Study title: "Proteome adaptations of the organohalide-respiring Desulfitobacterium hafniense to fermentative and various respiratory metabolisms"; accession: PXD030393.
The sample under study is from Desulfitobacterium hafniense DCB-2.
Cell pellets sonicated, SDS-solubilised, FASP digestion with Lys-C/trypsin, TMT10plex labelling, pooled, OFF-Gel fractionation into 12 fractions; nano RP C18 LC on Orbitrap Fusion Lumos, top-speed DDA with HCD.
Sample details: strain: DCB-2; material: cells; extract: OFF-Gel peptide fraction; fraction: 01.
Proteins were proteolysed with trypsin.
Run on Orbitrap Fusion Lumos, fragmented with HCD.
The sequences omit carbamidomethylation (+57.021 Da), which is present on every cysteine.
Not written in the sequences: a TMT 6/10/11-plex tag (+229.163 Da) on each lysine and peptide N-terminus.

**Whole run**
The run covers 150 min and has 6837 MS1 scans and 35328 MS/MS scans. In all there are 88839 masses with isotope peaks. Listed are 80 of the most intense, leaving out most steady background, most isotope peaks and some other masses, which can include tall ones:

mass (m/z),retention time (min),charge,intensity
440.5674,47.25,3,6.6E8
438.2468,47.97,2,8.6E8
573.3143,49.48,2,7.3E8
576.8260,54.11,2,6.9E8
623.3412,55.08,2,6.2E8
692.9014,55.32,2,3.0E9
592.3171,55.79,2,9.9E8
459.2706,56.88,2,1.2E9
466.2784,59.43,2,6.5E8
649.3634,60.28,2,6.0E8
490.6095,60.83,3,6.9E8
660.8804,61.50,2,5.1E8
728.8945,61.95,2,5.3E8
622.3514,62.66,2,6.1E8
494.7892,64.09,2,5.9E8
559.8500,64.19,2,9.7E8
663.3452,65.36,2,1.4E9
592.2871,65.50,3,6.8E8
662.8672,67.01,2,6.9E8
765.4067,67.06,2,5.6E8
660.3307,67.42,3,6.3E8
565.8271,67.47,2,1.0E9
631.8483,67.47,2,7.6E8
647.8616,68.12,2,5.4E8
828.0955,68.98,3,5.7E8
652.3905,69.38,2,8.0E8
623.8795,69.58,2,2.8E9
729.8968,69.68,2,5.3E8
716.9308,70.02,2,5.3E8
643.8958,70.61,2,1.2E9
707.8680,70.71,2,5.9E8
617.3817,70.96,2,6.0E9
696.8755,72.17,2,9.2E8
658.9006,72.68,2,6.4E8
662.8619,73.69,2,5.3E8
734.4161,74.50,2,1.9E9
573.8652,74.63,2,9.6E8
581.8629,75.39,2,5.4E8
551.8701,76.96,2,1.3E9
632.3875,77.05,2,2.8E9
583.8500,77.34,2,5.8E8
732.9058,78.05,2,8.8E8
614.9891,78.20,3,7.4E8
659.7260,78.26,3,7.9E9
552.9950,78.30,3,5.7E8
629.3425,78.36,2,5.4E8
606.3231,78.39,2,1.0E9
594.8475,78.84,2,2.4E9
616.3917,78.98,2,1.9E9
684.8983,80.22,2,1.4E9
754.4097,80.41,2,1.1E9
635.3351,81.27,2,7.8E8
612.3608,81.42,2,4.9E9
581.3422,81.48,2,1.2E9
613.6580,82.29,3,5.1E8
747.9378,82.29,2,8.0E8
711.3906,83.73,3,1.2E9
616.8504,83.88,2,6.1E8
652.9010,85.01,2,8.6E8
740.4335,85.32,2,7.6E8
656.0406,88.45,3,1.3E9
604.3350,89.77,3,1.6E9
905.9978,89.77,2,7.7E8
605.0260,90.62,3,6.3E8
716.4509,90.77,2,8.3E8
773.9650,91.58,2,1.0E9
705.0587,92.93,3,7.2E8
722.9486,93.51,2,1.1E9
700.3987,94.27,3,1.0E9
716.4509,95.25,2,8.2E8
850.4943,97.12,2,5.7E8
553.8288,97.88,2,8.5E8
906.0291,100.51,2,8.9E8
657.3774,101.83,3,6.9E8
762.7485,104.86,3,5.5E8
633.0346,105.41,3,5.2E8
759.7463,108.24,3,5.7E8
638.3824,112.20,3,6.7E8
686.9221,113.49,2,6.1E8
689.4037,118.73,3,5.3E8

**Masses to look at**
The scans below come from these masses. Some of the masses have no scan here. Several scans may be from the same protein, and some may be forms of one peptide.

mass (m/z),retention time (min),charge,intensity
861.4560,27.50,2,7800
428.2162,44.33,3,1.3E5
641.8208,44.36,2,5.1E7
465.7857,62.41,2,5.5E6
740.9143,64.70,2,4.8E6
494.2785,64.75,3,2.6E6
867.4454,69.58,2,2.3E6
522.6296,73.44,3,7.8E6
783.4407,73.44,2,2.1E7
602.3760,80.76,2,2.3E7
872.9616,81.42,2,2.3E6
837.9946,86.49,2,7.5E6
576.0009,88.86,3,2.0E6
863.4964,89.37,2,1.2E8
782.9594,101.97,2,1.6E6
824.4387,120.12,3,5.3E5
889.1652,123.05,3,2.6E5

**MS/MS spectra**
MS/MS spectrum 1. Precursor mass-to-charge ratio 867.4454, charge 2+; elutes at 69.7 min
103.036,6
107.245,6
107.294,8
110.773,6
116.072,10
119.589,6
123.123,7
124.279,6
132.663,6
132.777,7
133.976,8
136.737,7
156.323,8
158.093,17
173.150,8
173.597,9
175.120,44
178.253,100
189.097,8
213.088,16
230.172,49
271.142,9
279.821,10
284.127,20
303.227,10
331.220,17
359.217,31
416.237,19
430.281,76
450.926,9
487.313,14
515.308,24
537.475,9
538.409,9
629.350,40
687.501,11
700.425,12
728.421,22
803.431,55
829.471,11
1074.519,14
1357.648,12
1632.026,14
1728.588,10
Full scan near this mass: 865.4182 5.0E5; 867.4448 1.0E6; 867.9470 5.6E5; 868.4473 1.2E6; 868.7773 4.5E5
ID: no reliable match

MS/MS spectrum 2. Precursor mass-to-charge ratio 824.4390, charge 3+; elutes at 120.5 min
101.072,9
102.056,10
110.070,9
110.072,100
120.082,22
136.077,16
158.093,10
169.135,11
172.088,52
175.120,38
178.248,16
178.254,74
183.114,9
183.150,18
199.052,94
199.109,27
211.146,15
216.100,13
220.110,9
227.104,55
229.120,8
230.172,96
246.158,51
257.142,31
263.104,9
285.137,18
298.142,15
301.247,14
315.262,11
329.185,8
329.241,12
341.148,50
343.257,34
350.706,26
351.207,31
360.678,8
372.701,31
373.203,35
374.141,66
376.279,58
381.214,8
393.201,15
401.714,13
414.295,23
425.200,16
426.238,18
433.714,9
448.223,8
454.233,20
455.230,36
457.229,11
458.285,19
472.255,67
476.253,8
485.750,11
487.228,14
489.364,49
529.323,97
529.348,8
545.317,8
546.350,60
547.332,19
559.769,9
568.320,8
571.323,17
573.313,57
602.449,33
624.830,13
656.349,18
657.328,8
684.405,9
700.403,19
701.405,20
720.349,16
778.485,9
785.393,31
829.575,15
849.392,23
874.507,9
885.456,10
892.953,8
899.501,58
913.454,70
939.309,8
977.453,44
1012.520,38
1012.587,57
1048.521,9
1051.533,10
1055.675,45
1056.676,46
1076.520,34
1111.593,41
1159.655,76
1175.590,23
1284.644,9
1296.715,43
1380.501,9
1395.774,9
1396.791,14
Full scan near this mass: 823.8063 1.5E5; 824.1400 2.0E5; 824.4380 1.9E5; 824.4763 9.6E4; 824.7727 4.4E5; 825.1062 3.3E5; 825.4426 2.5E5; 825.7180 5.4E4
ID: VEDM[Oxidation]EQVVHFLSQLVPEAR
Confidence: 99%
Source protein: Transcription-repair-coupling factor (mfd, B8FZB7)
Fragment matches: 101.072 is imm. Q, 102.056 is imm. E, 110.072 is imm. H, 120.082 is imm. F, 158.093 is y1-NH3, 175.120 is y1, 230.172 is intact tag, 246.158 is y2, 298.142 is internal-PEA, 301.247 is a1, 329.185 is internal-LSQ, 329.241 is b1, 455.230 is y4-NH3, 458.285 is b2, 472.255 is y4, 476.253 is internal-FLSQ, 545.317 is a3, 571.323 is y5, 573.313 is b3, 656.349 is b4-CH4SO, 684.405 is y6, 720.349 is b4, 785.393 is b5-CH4SO, 849.392 is b5, 899.501 is y8, 913.454 is b6-CH4SO, 977.453 is b6, 1012.520 is b7-CH4SO, 1012.587 is y9, 1048.521 is a7, 1076.520 is b7, 1111.593 is b8-CH4SO, 1159.655 is y10, 1175.590 is b8, 1296.715 is y11, 1395.774 is y12

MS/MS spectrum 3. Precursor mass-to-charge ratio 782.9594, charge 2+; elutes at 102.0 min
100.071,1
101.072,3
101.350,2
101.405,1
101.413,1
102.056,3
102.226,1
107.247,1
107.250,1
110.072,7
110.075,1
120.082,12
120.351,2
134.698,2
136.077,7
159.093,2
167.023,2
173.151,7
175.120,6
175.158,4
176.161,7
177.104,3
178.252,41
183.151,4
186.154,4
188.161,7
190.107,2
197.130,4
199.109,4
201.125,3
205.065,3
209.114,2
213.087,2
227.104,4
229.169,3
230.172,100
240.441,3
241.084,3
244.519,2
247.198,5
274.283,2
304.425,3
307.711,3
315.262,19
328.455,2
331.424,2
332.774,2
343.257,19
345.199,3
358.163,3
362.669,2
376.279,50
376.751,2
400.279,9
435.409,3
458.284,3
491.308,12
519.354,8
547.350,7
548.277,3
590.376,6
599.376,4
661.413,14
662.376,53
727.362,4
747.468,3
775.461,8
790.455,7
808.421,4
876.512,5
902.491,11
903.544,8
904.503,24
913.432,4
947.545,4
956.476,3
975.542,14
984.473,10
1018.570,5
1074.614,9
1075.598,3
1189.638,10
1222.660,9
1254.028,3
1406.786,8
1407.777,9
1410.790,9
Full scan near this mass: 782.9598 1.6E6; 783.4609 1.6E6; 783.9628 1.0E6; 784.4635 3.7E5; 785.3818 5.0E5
ID: LGFDIEAVDK
Confidence: 99%
Source protein: Transcription-repair-coupling factor (mfd, B8FZB7)
Fragment matches: 102.056 is imm. E, 120.082 is imm. F, 230.172 is intact tag, 315.262 is a1, 343.257 is b1, 358.163 is internal-DIE, 376.279 is y1, 400.279 is b2, 491.308 is y2, 519.354 is a3, 547.350 is b3, 590.376 is y3, 661.413 is y4, 662.376 is b4, 747.468 is a5, 775.461 is b5, 790.455 is y5, 876.512 is a6, 903.544 is y6, 904.503 is b6, 947.545 is a7, 975.542 is b7, 1018.570 is y7, 1074.614 is b8, 1189.638 is b9, 1222.660 is y9

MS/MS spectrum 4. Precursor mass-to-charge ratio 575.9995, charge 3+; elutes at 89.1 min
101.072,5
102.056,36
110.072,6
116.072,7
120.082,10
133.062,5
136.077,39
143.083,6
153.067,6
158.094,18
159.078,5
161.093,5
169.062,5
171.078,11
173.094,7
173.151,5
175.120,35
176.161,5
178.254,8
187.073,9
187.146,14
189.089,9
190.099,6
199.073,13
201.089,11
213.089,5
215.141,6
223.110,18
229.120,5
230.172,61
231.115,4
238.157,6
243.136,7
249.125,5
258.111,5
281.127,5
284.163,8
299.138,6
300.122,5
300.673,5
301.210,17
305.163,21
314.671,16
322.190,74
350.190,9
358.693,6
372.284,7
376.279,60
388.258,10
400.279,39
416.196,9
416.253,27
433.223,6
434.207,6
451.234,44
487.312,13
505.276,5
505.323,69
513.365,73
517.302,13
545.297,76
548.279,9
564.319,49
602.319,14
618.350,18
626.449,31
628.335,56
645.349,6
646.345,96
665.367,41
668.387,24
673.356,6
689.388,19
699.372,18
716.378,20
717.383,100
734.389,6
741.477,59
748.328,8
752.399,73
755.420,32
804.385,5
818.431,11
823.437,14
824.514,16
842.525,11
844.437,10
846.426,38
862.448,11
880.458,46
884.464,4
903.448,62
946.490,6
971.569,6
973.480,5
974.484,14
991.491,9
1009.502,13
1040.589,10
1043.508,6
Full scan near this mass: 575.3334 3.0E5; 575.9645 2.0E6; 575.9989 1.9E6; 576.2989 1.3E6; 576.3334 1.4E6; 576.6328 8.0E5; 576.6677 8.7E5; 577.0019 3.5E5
ID: AVLLDTESYEK
Confidence: 99%
Source protein: Antitoxin (Dhaf_0569, B8FUY9)
Fragment matches: 102.056 is imm. E, 136.077 is imm. Y, 230.172 is intact tag, 301.210 is b1, 372.284 is a2, 376.279 is y1, 400.279 is b2, 487.312 is y2-H2O, 505.323 is y2, 513.365 is b3, 626.449 is b4, 668.387 is y3, 741.477 is b5, 755.420 is y4, 824.514 is b6-H2O, 842.525 is b6, 884.464 is y5, 971.569 is b7, 1040.589 is b8-H2O
Likely also present: WETAEGASTIEFR, charge 3, m/z 575.96; its peaks: 175.120 is y1, 322.190 is y2, 451.234 is y3, 545.297 is b2, 564.319 is y4, 646.345 is b3, 665.367 is y5, 717.383 is b4, 752.399 is y6, 823.437 is y7, 846.426 is b5, 880.458 is y8, 903.448 is b6, 974.484 is b7, 1009.502 is y9

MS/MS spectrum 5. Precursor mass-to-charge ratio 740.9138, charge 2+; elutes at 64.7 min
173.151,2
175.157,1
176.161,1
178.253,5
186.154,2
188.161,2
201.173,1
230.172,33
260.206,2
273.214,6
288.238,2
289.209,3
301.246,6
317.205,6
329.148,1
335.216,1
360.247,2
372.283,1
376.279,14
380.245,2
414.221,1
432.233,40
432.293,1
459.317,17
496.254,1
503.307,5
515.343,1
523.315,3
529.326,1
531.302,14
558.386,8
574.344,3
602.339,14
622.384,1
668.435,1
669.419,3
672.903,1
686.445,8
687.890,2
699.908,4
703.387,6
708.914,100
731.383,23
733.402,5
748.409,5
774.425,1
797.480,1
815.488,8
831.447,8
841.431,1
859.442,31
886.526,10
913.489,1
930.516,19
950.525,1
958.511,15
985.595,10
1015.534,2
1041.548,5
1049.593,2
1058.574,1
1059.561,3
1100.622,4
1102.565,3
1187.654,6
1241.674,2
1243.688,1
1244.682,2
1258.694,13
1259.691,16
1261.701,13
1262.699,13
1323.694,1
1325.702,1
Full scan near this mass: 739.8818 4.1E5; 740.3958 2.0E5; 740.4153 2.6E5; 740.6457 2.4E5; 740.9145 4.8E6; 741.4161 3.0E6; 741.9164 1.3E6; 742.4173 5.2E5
ID: SDVAEQVM[Oxidation]K
Confidence: 99%
Source protein: Transcription-repair-coupling factor (mfd, B8FZB7)
Fragment matches: 230.172 is intact tag, 289.209 is a1, 317.205 is b1, 329.148 is internal-AEQ, 376.279 is y1, 414.221 is b2-H2O, 432.233 is b2, 459.317 is y2-CH4SO, 503.307 is a3, 523.315 is y2, 531.302 is b3, 558.386 is y3-CH4SO, 574.344 is a4, 602.339 is b4, 622.384 is y3, 686.445 is y4-CH4SO, 703.387 is a5, 708.914 is parent-CH4SO++, 731.383 is b5, 815.488 is y5-CH4SO, 831.447 is a6, 841.431 is b6-H2O, 859.442 is b6, 886.526 is y6-CH4SO, 930.516 is a7, 950.525 is y6, 958.511 is b7, 985.595 is y7-CH4SO, 1041.548 is b8-CH4SO, 1049.593 is y7, 1100.622 is y8-CH4SO

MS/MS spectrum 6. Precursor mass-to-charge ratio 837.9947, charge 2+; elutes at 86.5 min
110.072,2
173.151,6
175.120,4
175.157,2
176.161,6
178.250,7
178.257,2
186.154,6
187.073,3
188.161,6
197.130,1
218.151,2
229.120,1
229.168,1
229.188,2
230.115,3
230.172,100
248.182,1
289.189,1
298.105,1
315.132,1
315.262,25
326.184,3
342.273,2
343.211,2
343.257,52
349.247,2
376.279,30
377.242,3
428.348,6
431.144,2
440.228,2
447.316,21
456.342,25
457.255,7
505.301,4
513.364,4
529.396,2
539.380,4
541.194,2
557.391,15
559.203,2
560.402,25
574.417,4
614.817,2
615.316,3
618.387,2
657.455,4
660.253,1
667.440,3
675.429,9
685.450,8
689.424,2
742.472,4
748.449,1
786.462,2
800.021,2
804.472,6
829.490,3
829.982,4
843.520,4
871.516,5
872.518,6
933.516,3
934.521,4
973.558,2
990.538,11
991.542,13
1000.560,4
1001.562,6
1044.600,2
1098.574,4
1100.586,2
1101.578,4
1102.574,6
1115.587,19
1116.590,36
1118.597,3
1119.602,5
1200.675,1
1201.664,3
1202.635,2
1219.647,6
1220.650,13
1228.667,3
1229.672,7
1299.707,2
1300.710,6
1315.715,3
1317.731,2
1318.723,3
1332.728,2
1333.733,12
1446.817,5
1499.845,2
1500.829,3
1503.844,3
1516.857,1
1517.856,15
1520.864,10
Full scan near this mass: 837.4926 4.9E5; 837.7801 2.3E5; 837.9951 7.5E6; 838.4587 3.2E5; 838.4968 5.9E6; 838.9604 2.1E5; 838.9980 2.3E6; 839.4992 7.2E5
ID: LLTQGEEDIAK
Confidence: 99%
Source protein: Antitoxin (Dhaf_0569, B8FUY9)
Fragment matches: 187.073 is internal-GE, 229.120 is internal-DI, 230.115 is internal-TQ, 230.172 is intact tag, 315.132 is internal-QGE, 315.262 is a1, 343.257 is b1, 376.279 is y1, 428.348 is a2, 431.144 is internal-GEED, 447.316 is y2, 456.342 is b2, 529.396 is a3, 539.380 is b3-H2O, 557.391 is b3, 560.402 is y3, 657.455 is a4, 667.440 is b4-H2O, 675.429 is y4, 685.450 is b4, 742.472 is b5, 786.462 is y5-H2O, 804.472 is y5, 843.520 is a6, 871.516 is b6, 933.516 is y6, 990.538 is y7, 991.542 is y7 13C, 1000.560 is b7, 1100.586 is y8-H2O, 1101.578 is y8-NH3, 1115.587 is b8, 1118.597 is y8, 1200.675 is a9, 1219.647 is y9, 1228.667 is b9, 1299.707 is b10, 1315.715 is y10-NH3, 1332.728 is y10

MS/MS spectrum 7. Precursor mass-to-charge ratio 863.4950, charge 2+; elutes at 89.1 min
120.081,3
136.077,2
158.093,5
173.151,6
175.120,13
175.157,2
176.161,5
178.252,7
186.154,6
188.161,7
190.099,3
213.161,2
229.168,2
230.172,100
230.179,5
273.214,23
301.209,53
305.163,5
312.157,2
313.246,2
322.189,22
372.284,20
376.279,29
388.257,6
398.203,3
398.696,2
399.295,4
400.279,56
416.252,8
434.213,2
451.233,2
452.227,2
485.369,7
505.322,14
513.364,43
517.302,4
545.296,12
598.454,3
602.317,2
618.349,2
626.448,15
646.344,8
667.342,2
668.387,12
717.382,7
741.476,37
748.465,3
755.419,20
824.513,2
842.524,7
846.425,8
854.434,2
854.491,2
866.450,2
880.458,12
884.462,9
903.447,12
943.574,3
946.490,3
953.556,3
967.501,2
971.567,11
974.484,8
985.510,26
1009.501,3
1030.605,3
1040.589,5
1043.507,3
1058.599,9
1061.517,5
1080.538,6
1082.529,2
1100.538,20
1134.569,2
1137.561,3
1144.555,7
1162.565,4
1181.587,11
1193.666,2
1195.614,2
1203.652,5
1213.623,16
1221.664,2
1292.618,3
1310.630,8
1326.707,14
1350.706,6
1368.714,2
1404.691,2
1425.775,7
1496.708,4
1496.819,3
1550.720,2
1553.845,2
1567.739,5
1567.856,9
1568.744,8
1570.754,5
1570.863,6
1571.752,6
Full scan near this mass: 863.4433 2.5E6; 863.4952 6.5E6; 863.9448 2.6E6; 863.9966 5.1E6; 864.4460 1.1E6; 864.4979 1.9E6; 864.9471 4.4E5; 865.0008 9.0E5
Same neutral mass as scan 4, in a different charge state and at about the same time. The peaks in common include scan 4's b5, b6, b7, y1, y2, y3, y4 and y5.
ID: AVLLDTESYEK
Confidence: 99%
Source protein: Antitoxin (Dhaf_0569, B8FUY9)
Fragment matches: 136.077 is imm. Y, 213.161 is internal-VL, 230.172 is intact tag, 273.214 is a1, 301.209 is b1, 372.284 is a2, 376.279 is y1, 400.279 is b2, 485.369 is a3, 505.322 is y2, 513.364 is b3, 598.454 is a4, 626.448 is b4, 668.387 is y3, 741.476 is b5, 755.419 is y4, 824.513 is b6-H2O, 842.524 is b6, 854.491 is parent-H2O++, 866.450 is y5-H2O, 884.462 is y5, 943.574 is a7, 953.556 is b7-H2O, 967.501 is y6-H2O, 971.567 is b7, 985.510 is y6, 1030.605 is a8, 1040.589 is b8-H2O, 1058.599 is b8, 1082.529 is y7-H2O, 1100.538 is y7, 1193.666 is a9, 1195.614 is y8-H2O, 1203.652 is b9-H2O, 1213.623 is y8, 1221.664 is b9, 1326.707 is y9, 1350.706 is b10, 1425.775 is y10

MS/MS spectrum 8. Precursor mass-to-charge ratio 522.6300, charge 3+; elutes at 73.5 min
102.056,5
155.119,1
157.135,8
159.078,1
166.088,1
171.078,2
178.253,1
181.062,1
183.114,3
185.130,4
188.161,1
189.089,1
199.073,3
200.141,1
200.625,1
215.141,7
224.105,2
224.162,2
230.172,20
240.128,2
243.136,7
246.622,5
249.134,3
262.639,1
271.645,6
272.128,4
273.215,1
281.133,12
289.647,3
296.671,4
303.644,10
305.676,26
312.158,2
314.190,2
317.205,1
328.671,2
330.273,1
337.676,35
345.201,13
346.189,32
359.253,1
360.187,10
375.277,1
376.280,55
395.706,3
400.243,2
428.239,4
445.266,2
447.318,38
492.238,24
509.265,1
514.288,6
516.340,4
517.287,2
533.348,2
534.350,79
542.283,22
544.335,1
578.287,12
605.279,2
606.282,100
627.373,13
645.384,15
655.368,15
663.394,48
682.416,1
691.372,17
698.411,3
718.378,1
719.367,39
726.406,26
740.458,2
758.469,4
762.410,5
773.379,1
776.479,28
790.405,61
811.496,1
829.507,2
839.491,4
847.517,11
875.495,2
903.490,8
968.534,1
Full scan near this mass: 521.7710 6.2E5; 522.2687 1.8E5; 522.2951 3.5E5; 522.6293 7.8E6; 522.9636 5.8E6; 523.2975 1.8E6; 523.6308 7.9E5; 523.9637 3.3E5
ID: DM[Oxidation]NIALESAK
Confidence: 99%
Source protein: 6-phosphogluconate dehydrogenase NAD-binding (Dhaf_1318, B8G256)
Fragment matches: 102.056 is imm. E, 157.135 is internal-IA-CO, 159.078 is internal-SA, 185.130 is internal-IA, 215.141 is internal-LE-CO, 224.162 is y2++, 230.172 is intact tag, 243.136 is internal-LE, 317.205 is a1, 345.201 is b1, 359.253 is y1-NH3, 376.280 is y1, 428.239 is b2-CH4SO, 447.318 is y2, 492.238 is b2, 516.340 is y3-H2O, 534.350 is y3, 542.283 is b3-CH4SO, 578.287 is a3, 606.282 is b3, 645.384 is y4-H2O, 655.368 is b4-CH4SO, 663.394 is y4, 691.372 is a4, 719.367 is b4, 726.406 is b5-CH4SO, 758.469 is y5-H2O, 762.410 is a5, 773.379 is b5-NH3, 776.479 is y5, 790.405 is b5, 829.507 is y6-H2O, 839.491 is b6-CH4SO, 847.517 is y6, 875.495 is a6, 903.490 is b6, 968.534 is b7-CH4SO

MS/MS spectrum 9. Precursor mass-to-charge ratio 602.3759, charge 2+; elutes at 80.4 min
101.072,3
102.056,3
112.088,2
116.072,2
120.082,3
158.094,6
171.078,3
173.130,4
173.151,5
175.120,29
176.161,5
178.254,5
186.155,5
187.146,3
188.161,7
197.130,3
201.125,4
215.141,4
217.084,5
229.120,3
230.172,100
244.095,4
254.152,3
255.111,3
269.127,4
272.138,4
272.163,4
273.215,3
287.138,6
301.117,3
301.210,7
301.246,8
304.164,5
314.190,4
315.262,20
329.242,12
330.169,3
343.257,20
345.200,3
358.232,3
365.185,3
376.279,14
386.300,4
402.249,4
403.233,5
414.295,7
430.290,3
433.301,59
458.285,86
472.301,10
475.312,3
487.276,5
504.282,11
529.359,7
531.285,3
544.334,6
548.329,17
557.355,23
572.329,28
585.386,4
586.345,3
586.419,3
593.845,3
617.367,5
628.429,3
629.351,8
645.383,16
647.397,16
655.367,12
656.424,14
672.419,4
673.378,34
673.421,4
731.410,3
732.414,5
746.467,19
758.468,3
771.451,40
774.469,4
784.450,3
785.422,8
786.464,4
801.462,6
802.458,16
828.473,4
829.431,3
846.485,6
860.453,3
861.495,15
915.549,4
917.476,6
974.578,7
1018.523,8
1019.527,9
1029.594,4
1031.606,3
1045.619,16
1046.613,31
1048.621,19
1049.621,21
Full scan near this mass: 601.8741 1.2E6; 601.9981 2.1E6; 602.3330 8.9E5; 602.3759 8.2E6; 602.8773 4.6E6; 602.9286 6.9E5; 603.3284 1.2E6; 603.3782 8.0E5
ID: LDVVDGK
Confidence: 99%
Source protein: Transcription-repair-coupling factor (mfd, B8FZB7)
Fragment matches: 230.172 is intact tag, 315.262 is a1, 343.257 is b1, 376.279 is y1, 430.290 is a2, 433.301 is y2, 458.285 is b2, 529.359 is a3, 548.329 is y3, 557.355 is b3, 628.429 is a4, 647.397 is y4, 656.424 is b4, 746.467 is y5, 771.451 is b5, 828.473 is b6, 861.495 is y6
Likely also present: IEISELNR, charge 2, m/z 601.86; its peaks: 175.120 is y1, 402.249 is y3, 472.301 is b2, 585.386 is b3, 672.419 is b4, 731.410 is y6, 801.462 is b5, 860.453 is y7

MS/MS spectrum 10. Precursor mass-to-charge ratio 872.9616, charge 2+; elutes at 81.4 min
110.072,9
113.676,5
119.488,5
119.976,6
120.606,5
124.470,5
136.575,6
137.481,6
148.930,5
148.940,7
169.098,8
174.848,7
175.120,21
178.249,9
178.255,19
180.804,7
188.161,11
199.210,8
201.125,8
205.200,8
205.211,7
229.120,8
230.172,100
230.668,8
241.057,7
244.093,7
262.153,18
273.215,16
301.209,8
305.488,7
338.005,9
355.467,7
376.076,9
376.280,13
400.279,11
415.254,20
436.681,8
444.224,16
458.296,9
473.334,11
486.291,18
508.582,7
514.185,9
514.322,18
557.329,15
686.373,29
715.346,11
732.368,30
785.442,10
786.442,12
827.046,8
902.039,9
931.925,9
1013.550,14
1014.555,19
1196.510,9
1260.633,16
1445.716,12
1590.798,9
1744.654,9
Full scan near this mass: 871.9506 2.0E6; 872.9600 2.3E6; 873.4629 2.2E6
ID: ANAAEVLDQVNESR
Confidence: 99%
Source protein: Antitoxin (Dhaf_0569, B8FUY9)
Fragment matches: 175.120 is y1, 230.172 is intact tag, 262.153 is y2, 273.215 is a1, 301.209 is b1, 415.254 is b2, 458.296 is a3, 486.291 is b3, 557.329 is b4, 686.373 is b5, 715.346 is y6-NH3, 732.368 is y6, 785.442 is b6, 1013.550 is b8

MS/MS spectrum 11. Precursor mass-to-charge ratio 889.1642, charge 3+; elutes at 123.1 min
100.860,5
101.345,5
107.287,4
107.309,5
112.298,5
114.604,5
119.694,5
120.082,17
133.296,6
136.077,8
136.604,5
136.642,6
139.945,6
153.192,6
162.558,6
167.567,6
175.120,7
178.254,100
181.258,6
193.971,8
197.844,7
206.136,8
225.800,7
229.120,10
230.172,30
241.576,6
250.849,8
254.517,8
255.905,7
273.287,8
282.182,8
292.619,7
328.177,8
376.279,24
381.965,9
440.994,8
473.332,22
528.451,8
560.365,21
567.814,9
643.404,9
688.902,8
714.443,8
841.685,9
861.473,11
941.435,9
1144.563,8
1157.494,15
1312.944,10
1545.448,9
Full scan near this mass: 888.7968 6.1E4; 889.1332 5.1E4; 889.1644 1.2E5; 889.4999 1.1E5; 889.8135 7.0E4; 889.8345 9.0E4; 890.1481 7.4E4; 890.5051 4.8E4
ID: unknown

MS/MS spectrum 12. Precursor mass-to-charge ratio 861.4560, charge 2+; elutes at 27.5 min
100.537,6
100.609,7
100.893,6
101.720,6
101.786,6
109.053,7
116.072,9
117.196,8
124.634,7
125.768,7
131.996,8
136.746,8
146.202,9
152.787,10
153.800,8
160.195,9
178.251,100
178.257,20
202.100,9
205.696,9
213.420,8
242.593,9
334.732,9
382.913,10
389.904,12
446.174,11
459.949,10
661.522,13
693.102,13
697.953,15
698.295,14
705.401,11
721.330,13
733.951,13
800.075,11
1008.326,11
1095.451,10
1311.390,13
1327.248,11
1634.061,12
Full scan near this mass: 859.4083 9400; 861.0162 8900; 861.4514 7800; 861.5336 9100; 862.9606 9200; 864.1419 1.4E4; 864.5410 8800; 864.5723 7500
ID: no confident match

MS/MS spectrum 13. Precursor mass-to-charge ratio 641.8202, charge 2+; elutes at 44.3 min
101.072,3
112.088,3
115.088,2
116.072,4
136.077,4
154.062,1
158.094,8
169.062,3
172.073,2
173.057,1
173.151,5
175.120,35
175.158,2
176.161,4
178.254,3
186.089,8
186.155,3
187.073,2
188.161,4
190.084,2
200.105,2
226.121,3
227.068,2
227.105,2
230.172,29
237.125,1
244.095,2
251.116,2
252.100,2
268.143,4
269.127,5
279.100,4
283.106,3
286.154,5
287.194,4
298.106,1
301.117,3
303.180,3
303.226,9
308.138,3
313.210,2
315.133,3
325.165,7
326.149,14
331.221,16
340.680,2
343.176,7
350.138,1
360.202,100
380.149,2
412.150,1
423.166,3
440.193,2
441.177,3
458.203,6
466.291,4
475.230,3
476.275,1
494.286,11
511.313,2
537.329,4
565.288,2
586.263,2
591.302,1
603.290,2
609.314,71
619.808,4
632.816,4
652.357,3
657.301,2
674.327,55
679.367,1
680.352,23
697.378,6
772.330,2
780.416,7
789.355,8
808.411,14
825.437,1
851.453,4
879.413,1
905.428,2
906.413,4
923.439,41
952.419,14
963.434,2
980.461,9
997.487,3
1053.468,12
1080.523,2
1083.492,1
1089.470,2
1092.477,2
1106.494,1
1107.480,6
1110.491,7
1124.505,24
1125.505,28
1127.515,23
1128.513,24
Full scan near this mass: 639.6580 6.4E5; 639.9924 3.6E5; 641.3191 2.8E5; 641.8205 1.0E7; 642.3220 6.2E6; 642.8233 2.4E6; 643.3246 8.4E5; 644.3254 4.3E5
ID: TYDAQDGQR
Confidence: 99%
Source protein: Single-stranded DNA-binding protein (Dhaf_4935, B8G0J3)
Fragment matches: 101.072 is imm. Q, 112.088 is imm. R-NH3, 136.077 is imm. Y, 158.094 is y1-NH3, 173.057 is internal-DG, 175.120 is y1, 186.089 is internal-GQ, 187.073 is internal-DA, 200.105 is internal-AQ, 230.172 is intact tag, 244.095 is internal-QD, 279.100 is internal-YD, 286.154 is y2-NH3, 301.117 is internal-QDG, 303.180 is y2, 303.226 is a1, 315.133 is internal-DAQ, 331.221 is b1, 343.176 is y3-NH3, 350.138 is internal-YDA, 360.202 is y3, 458.203 is y4-NH3, 466.291 is a2, 475.230 is y4, 476.275 is b2-H2O, 494.286 is b2, 586.263 is y5-NH3, 591.302 is b3-H2O, 603.290 is y5, 609.314 is b3, 632.816 is parent-H2O++, 652.357 is a4, 657.301 is y6-NH3, 674.327 is y6, 680.352 is b4, 772.330 is y7-NH3, 780.416 is a5, 789.355 is y7, 808.411 is b5, 905.428 is b6-H2O, 906.413 is b6-NH3, 923.439 is b6, 952.419 is y8, 963.434 is b7-NH3, 980.461 is b7

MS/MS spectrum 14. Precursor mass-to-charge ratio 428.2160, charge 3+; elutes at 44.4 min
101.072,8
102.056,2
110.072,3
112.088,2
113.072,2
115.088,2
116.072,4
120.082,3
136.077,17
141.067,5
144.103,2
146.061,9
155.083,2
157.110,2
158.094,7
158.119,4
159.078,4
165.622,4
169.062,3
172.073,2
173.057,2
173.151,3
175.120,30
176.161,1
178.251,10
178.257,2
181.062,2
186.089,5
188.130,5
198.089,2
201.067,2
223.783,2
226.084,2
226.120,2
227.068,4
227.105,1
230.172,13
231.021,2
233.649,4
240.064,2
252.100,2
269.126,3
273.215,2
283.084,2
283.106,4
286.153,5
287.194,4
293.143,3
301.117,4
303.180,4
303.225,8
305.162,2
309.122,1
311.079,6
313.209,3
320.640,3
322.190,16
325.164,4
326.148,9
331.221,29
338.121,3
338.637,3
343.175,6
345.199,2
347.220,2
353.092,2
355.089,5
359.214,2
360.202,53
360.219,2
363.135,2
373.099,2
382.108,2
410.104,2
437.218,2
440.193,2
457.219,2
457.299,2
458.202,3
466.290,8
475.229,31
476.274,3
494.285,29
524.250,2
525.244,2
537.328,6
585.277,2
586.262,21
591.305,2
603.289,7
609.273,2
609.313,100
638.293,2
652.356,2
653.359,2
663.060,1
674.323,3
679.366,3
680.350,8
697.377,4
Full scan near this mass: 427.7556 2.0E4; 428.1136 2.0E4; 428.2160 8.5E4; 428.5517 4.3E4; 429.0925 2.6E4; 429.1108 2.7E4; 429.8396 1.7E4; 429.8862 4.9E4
Same neutral mass as scan 13, in a different charge state and at about the same time. Shared peaks include scan 13's b3, b4, y1, y2, y3, y4, y5 and y6.
ID: TYDAQDGQR
Confidence: 99%
Source protein: Single-stranded DNA-binding protein (Dhaf_4935, B8G0J3)
Fragment matches: 101.072 is imm. Q, 112.088 is imm. R-NH3, 136.077 is imm. Y, 157.110 is y1-H2O, 158.094 is y1-NH3, 173.057 is internal-DG, 175.120 is y1, 186.089 is internal-GQ, 230.172 is intact tag, 286.153 is y2-NH3, 293.143 is y5-H2O++, 301.117 is internal-QDG, 303.180 is y2, 303.225 is a1, 331.221 is b1, 343.175 is y3-NH3, 360.202 is y3, 457.219 is y4-H2O, 458.202 is y4-NH3, 466.290 is a2, 475.229 is y4, 476.274 is b2-H2O, 494.285 is b2, 585.277 is y5-H2O, 586.262 is y5-NH3, 591.305 is b3-H2O, 603.289 is y5, 609.313 is b3, 652.356 is a4, 674.323 is y6, 680.350 is b4

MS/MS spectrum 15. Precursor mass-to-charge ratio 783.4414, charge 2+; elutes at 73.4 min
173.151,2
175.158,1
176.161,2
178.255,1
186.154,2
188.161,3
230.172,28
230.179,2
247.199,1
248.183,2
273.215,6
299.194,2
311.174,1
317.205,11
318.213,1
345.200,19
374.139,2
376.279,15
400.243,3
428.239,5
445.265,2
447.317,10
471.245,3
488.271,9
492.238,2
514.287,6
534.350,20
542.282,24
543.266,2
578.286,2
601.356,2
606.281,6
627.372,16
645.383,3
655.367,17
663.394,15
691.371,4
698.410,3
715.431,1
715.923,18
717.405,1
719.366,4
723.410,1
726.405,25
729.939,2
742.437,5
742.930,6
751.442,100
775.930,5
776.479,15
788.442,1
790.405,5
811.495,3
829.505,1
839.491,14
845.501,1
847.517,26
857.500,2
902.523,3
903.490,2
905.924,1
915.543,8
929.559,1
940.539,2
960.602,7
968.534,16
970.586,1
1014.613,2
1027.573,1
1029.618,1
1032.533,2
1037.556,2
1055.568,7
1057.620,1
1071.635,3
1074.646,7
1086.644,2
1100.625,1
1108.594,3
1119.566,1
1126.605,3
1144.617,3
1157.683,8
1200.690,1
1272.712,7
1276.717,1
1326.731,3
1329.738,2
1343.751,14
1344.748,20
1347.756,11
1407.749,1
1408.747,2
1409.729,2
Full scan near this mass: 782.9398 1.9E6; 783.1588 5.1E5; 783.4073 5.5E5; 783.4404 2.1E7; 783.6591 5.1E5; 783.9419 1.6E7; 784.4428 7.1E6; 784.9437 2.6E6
The same neutral mass as scan 8, at another charge and at about the same time. The peaks in common include scan 8's b5, b6, y1, y2, y3, y4, y5 and y6.
ID: DM[Oxidation]NIALESAK
Confidence: 99%
Source protein: 6-phosphogluconate dehydrogenase NAD-binding (Dhaf_1318, B8G256)
Fragment matches: 230.172 is intact tag, 317.205 is a1, 345.200 is b1, 376.279 is y1, 428.239 is b2-CH4SO, 447.317 is y2, 492.238 is b2, 534.350 is y3, 542.282 is b3-CH4SO, 578.286 is a3, 606.281 is b3, 645.383 is y4-H2O, 655.367 is b4-CH4SO, 663.394 is y4, 691.371 is a4, 719.366 is b4, 726.405 is b5-CH4SO, 751.442 is parent-CH4SO++, 776.479 is y5, 790.405 is b5, 829.505 is y6-H2O, 839.491 is b6-CH4SO, 847.517 is y6, 903.490 is b6, 960.602 is y7, 968.534 is b7-CH4SO, 1032.533 is b7, 1055.568 is b8-CH4SO, 1057.620 is y8-NH3, 1074.646 is y8, 1119.566 is b8, 1126.605 is b9-CH4SO, 1157.683 is y9-CH4SO

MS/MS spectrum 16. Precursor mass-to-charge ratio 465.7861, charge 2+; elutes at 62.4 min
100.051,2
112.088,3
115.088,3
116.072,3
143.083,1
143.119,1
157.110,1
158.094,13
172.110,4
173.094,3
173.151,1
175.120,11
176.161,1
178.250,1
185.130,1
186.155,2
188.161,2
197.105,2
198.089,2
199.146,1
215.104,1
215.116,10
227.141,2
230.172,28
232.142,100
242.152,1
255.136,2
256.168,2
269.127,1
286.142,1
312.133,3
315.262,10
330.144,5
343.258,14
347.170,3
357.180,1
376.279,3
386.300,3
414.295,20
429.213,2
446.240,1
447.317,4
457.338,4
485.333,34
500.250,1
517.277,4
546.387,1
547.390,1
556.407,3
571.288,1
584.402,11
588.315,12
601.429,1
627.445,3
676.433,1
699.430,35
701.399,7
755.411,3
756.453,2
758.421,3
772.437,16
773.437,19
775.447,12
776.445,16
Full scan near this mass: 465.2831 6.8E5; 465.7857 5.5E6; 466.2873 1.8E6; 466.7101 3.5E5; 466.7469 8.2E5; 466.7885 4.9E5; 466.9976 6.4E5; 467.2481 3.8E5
ID: LAAVDGR
Confidence: 99%
Source protein: Single-stranded DNA-binding protein (Dhaf_4935, B8G0J3)
Fragment matches: 112.088 is imm. R-NH3, 115.088 is internal-AA-CO, 143.083 is internal-AA, 157.110 is y1-H2O, 158.094 is y1-NH3, 175.120 is y1, 215.104 is internal-VD, 215.116 is y2-NH3, 230.172 is intact tag, 232.142 is y2, 242.152 is internal-AAV, 286.142 is internal-AVD, 315.262 is a1, 330.144 is y3-NH3, 343.258 is b1, 347.170 is y3, 357.180 is internal-AAVD, 386.300 is a2, 414.295 is b2, 429.213 is y4-NH3, 446.240 is y4, 457.338 is a3, 485.333 is b3, 500.250 is y5-NH3, 517.277 is y5, 556.407 is a4, 571.288 is y6-NH3, 584.402 is b4, 588.315 is y6, 699.430 is b5, 756.453 is b6

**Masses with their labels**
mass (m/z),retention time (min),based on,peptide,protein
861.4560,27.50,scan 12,not assigned,-
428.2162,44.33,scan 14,TYDAQDGQR,Single-stranded DNA-binding protein (B8G0J3)
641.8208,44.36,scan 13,TYDAQDGQR,Single-stranded DNA-binding protein (B8G0J3)
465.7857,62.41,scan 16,LAAVDGR,Single-stranded DNA-binding protein (B8G0J3)
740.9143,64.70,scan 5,SDVAEQVM[Oxidation]K,mfd
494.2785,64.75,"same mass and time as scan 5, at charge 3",SDVAEQVM[Oxidation]K,mfd
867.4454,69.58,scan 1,not assigned,-
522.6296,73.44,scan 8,DM[Oxidation]NIALESAK,6-phosphogluconate dehydrogenase NAD-binding (B8G256)
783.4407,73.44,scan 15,DM[Oxidation]NIALESAK,6-phosphogluconate dehydrogenase NAD-binding (B8G256)
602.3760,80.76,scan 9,LDVVDGK,mfd
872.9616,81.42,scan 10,ANAAEVLDQVNESR,Antitoxin (B8FUY9)
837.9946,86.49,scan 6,LLTQGEEDIAK,Antitoxin (B8FUY9)
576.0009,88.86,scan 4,AVLLDTESYEK,Antitoxin (B8FUY9)
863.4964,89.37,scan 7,AVLLDTESYEK,Antitoxin (B8FUY9)
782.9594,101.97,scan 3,LGFDIEAVDK,mfd
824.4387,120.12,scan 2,VEDM[Oxidation]EQVVHFLSQLVPEAR,mfd
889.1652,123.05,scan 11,not assigned,-

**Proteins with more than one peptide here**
- Scans 2, 3, 5 and 9: 4 peptides of Transcription-repair-coupling factor (mfd, B8FZB7). These scans cover residues 29-38, 183-189, 277-285 and 866-884 of its 1197 residues.
- Scans 4, 6, 7 and 10: 3 peptides of Antitoxin (Dhaf_0569, B8FUY9). These scans cover residues 15-28, 41-51 and 61-71 of its 87 residues.
- Scans 13, 14 and 16: 2 peptides of Single-stranded DNA-binding protein (Dhaf_4935, B8G0J3). These scans cover residues 70-76 and 81-89 of its 137 residues.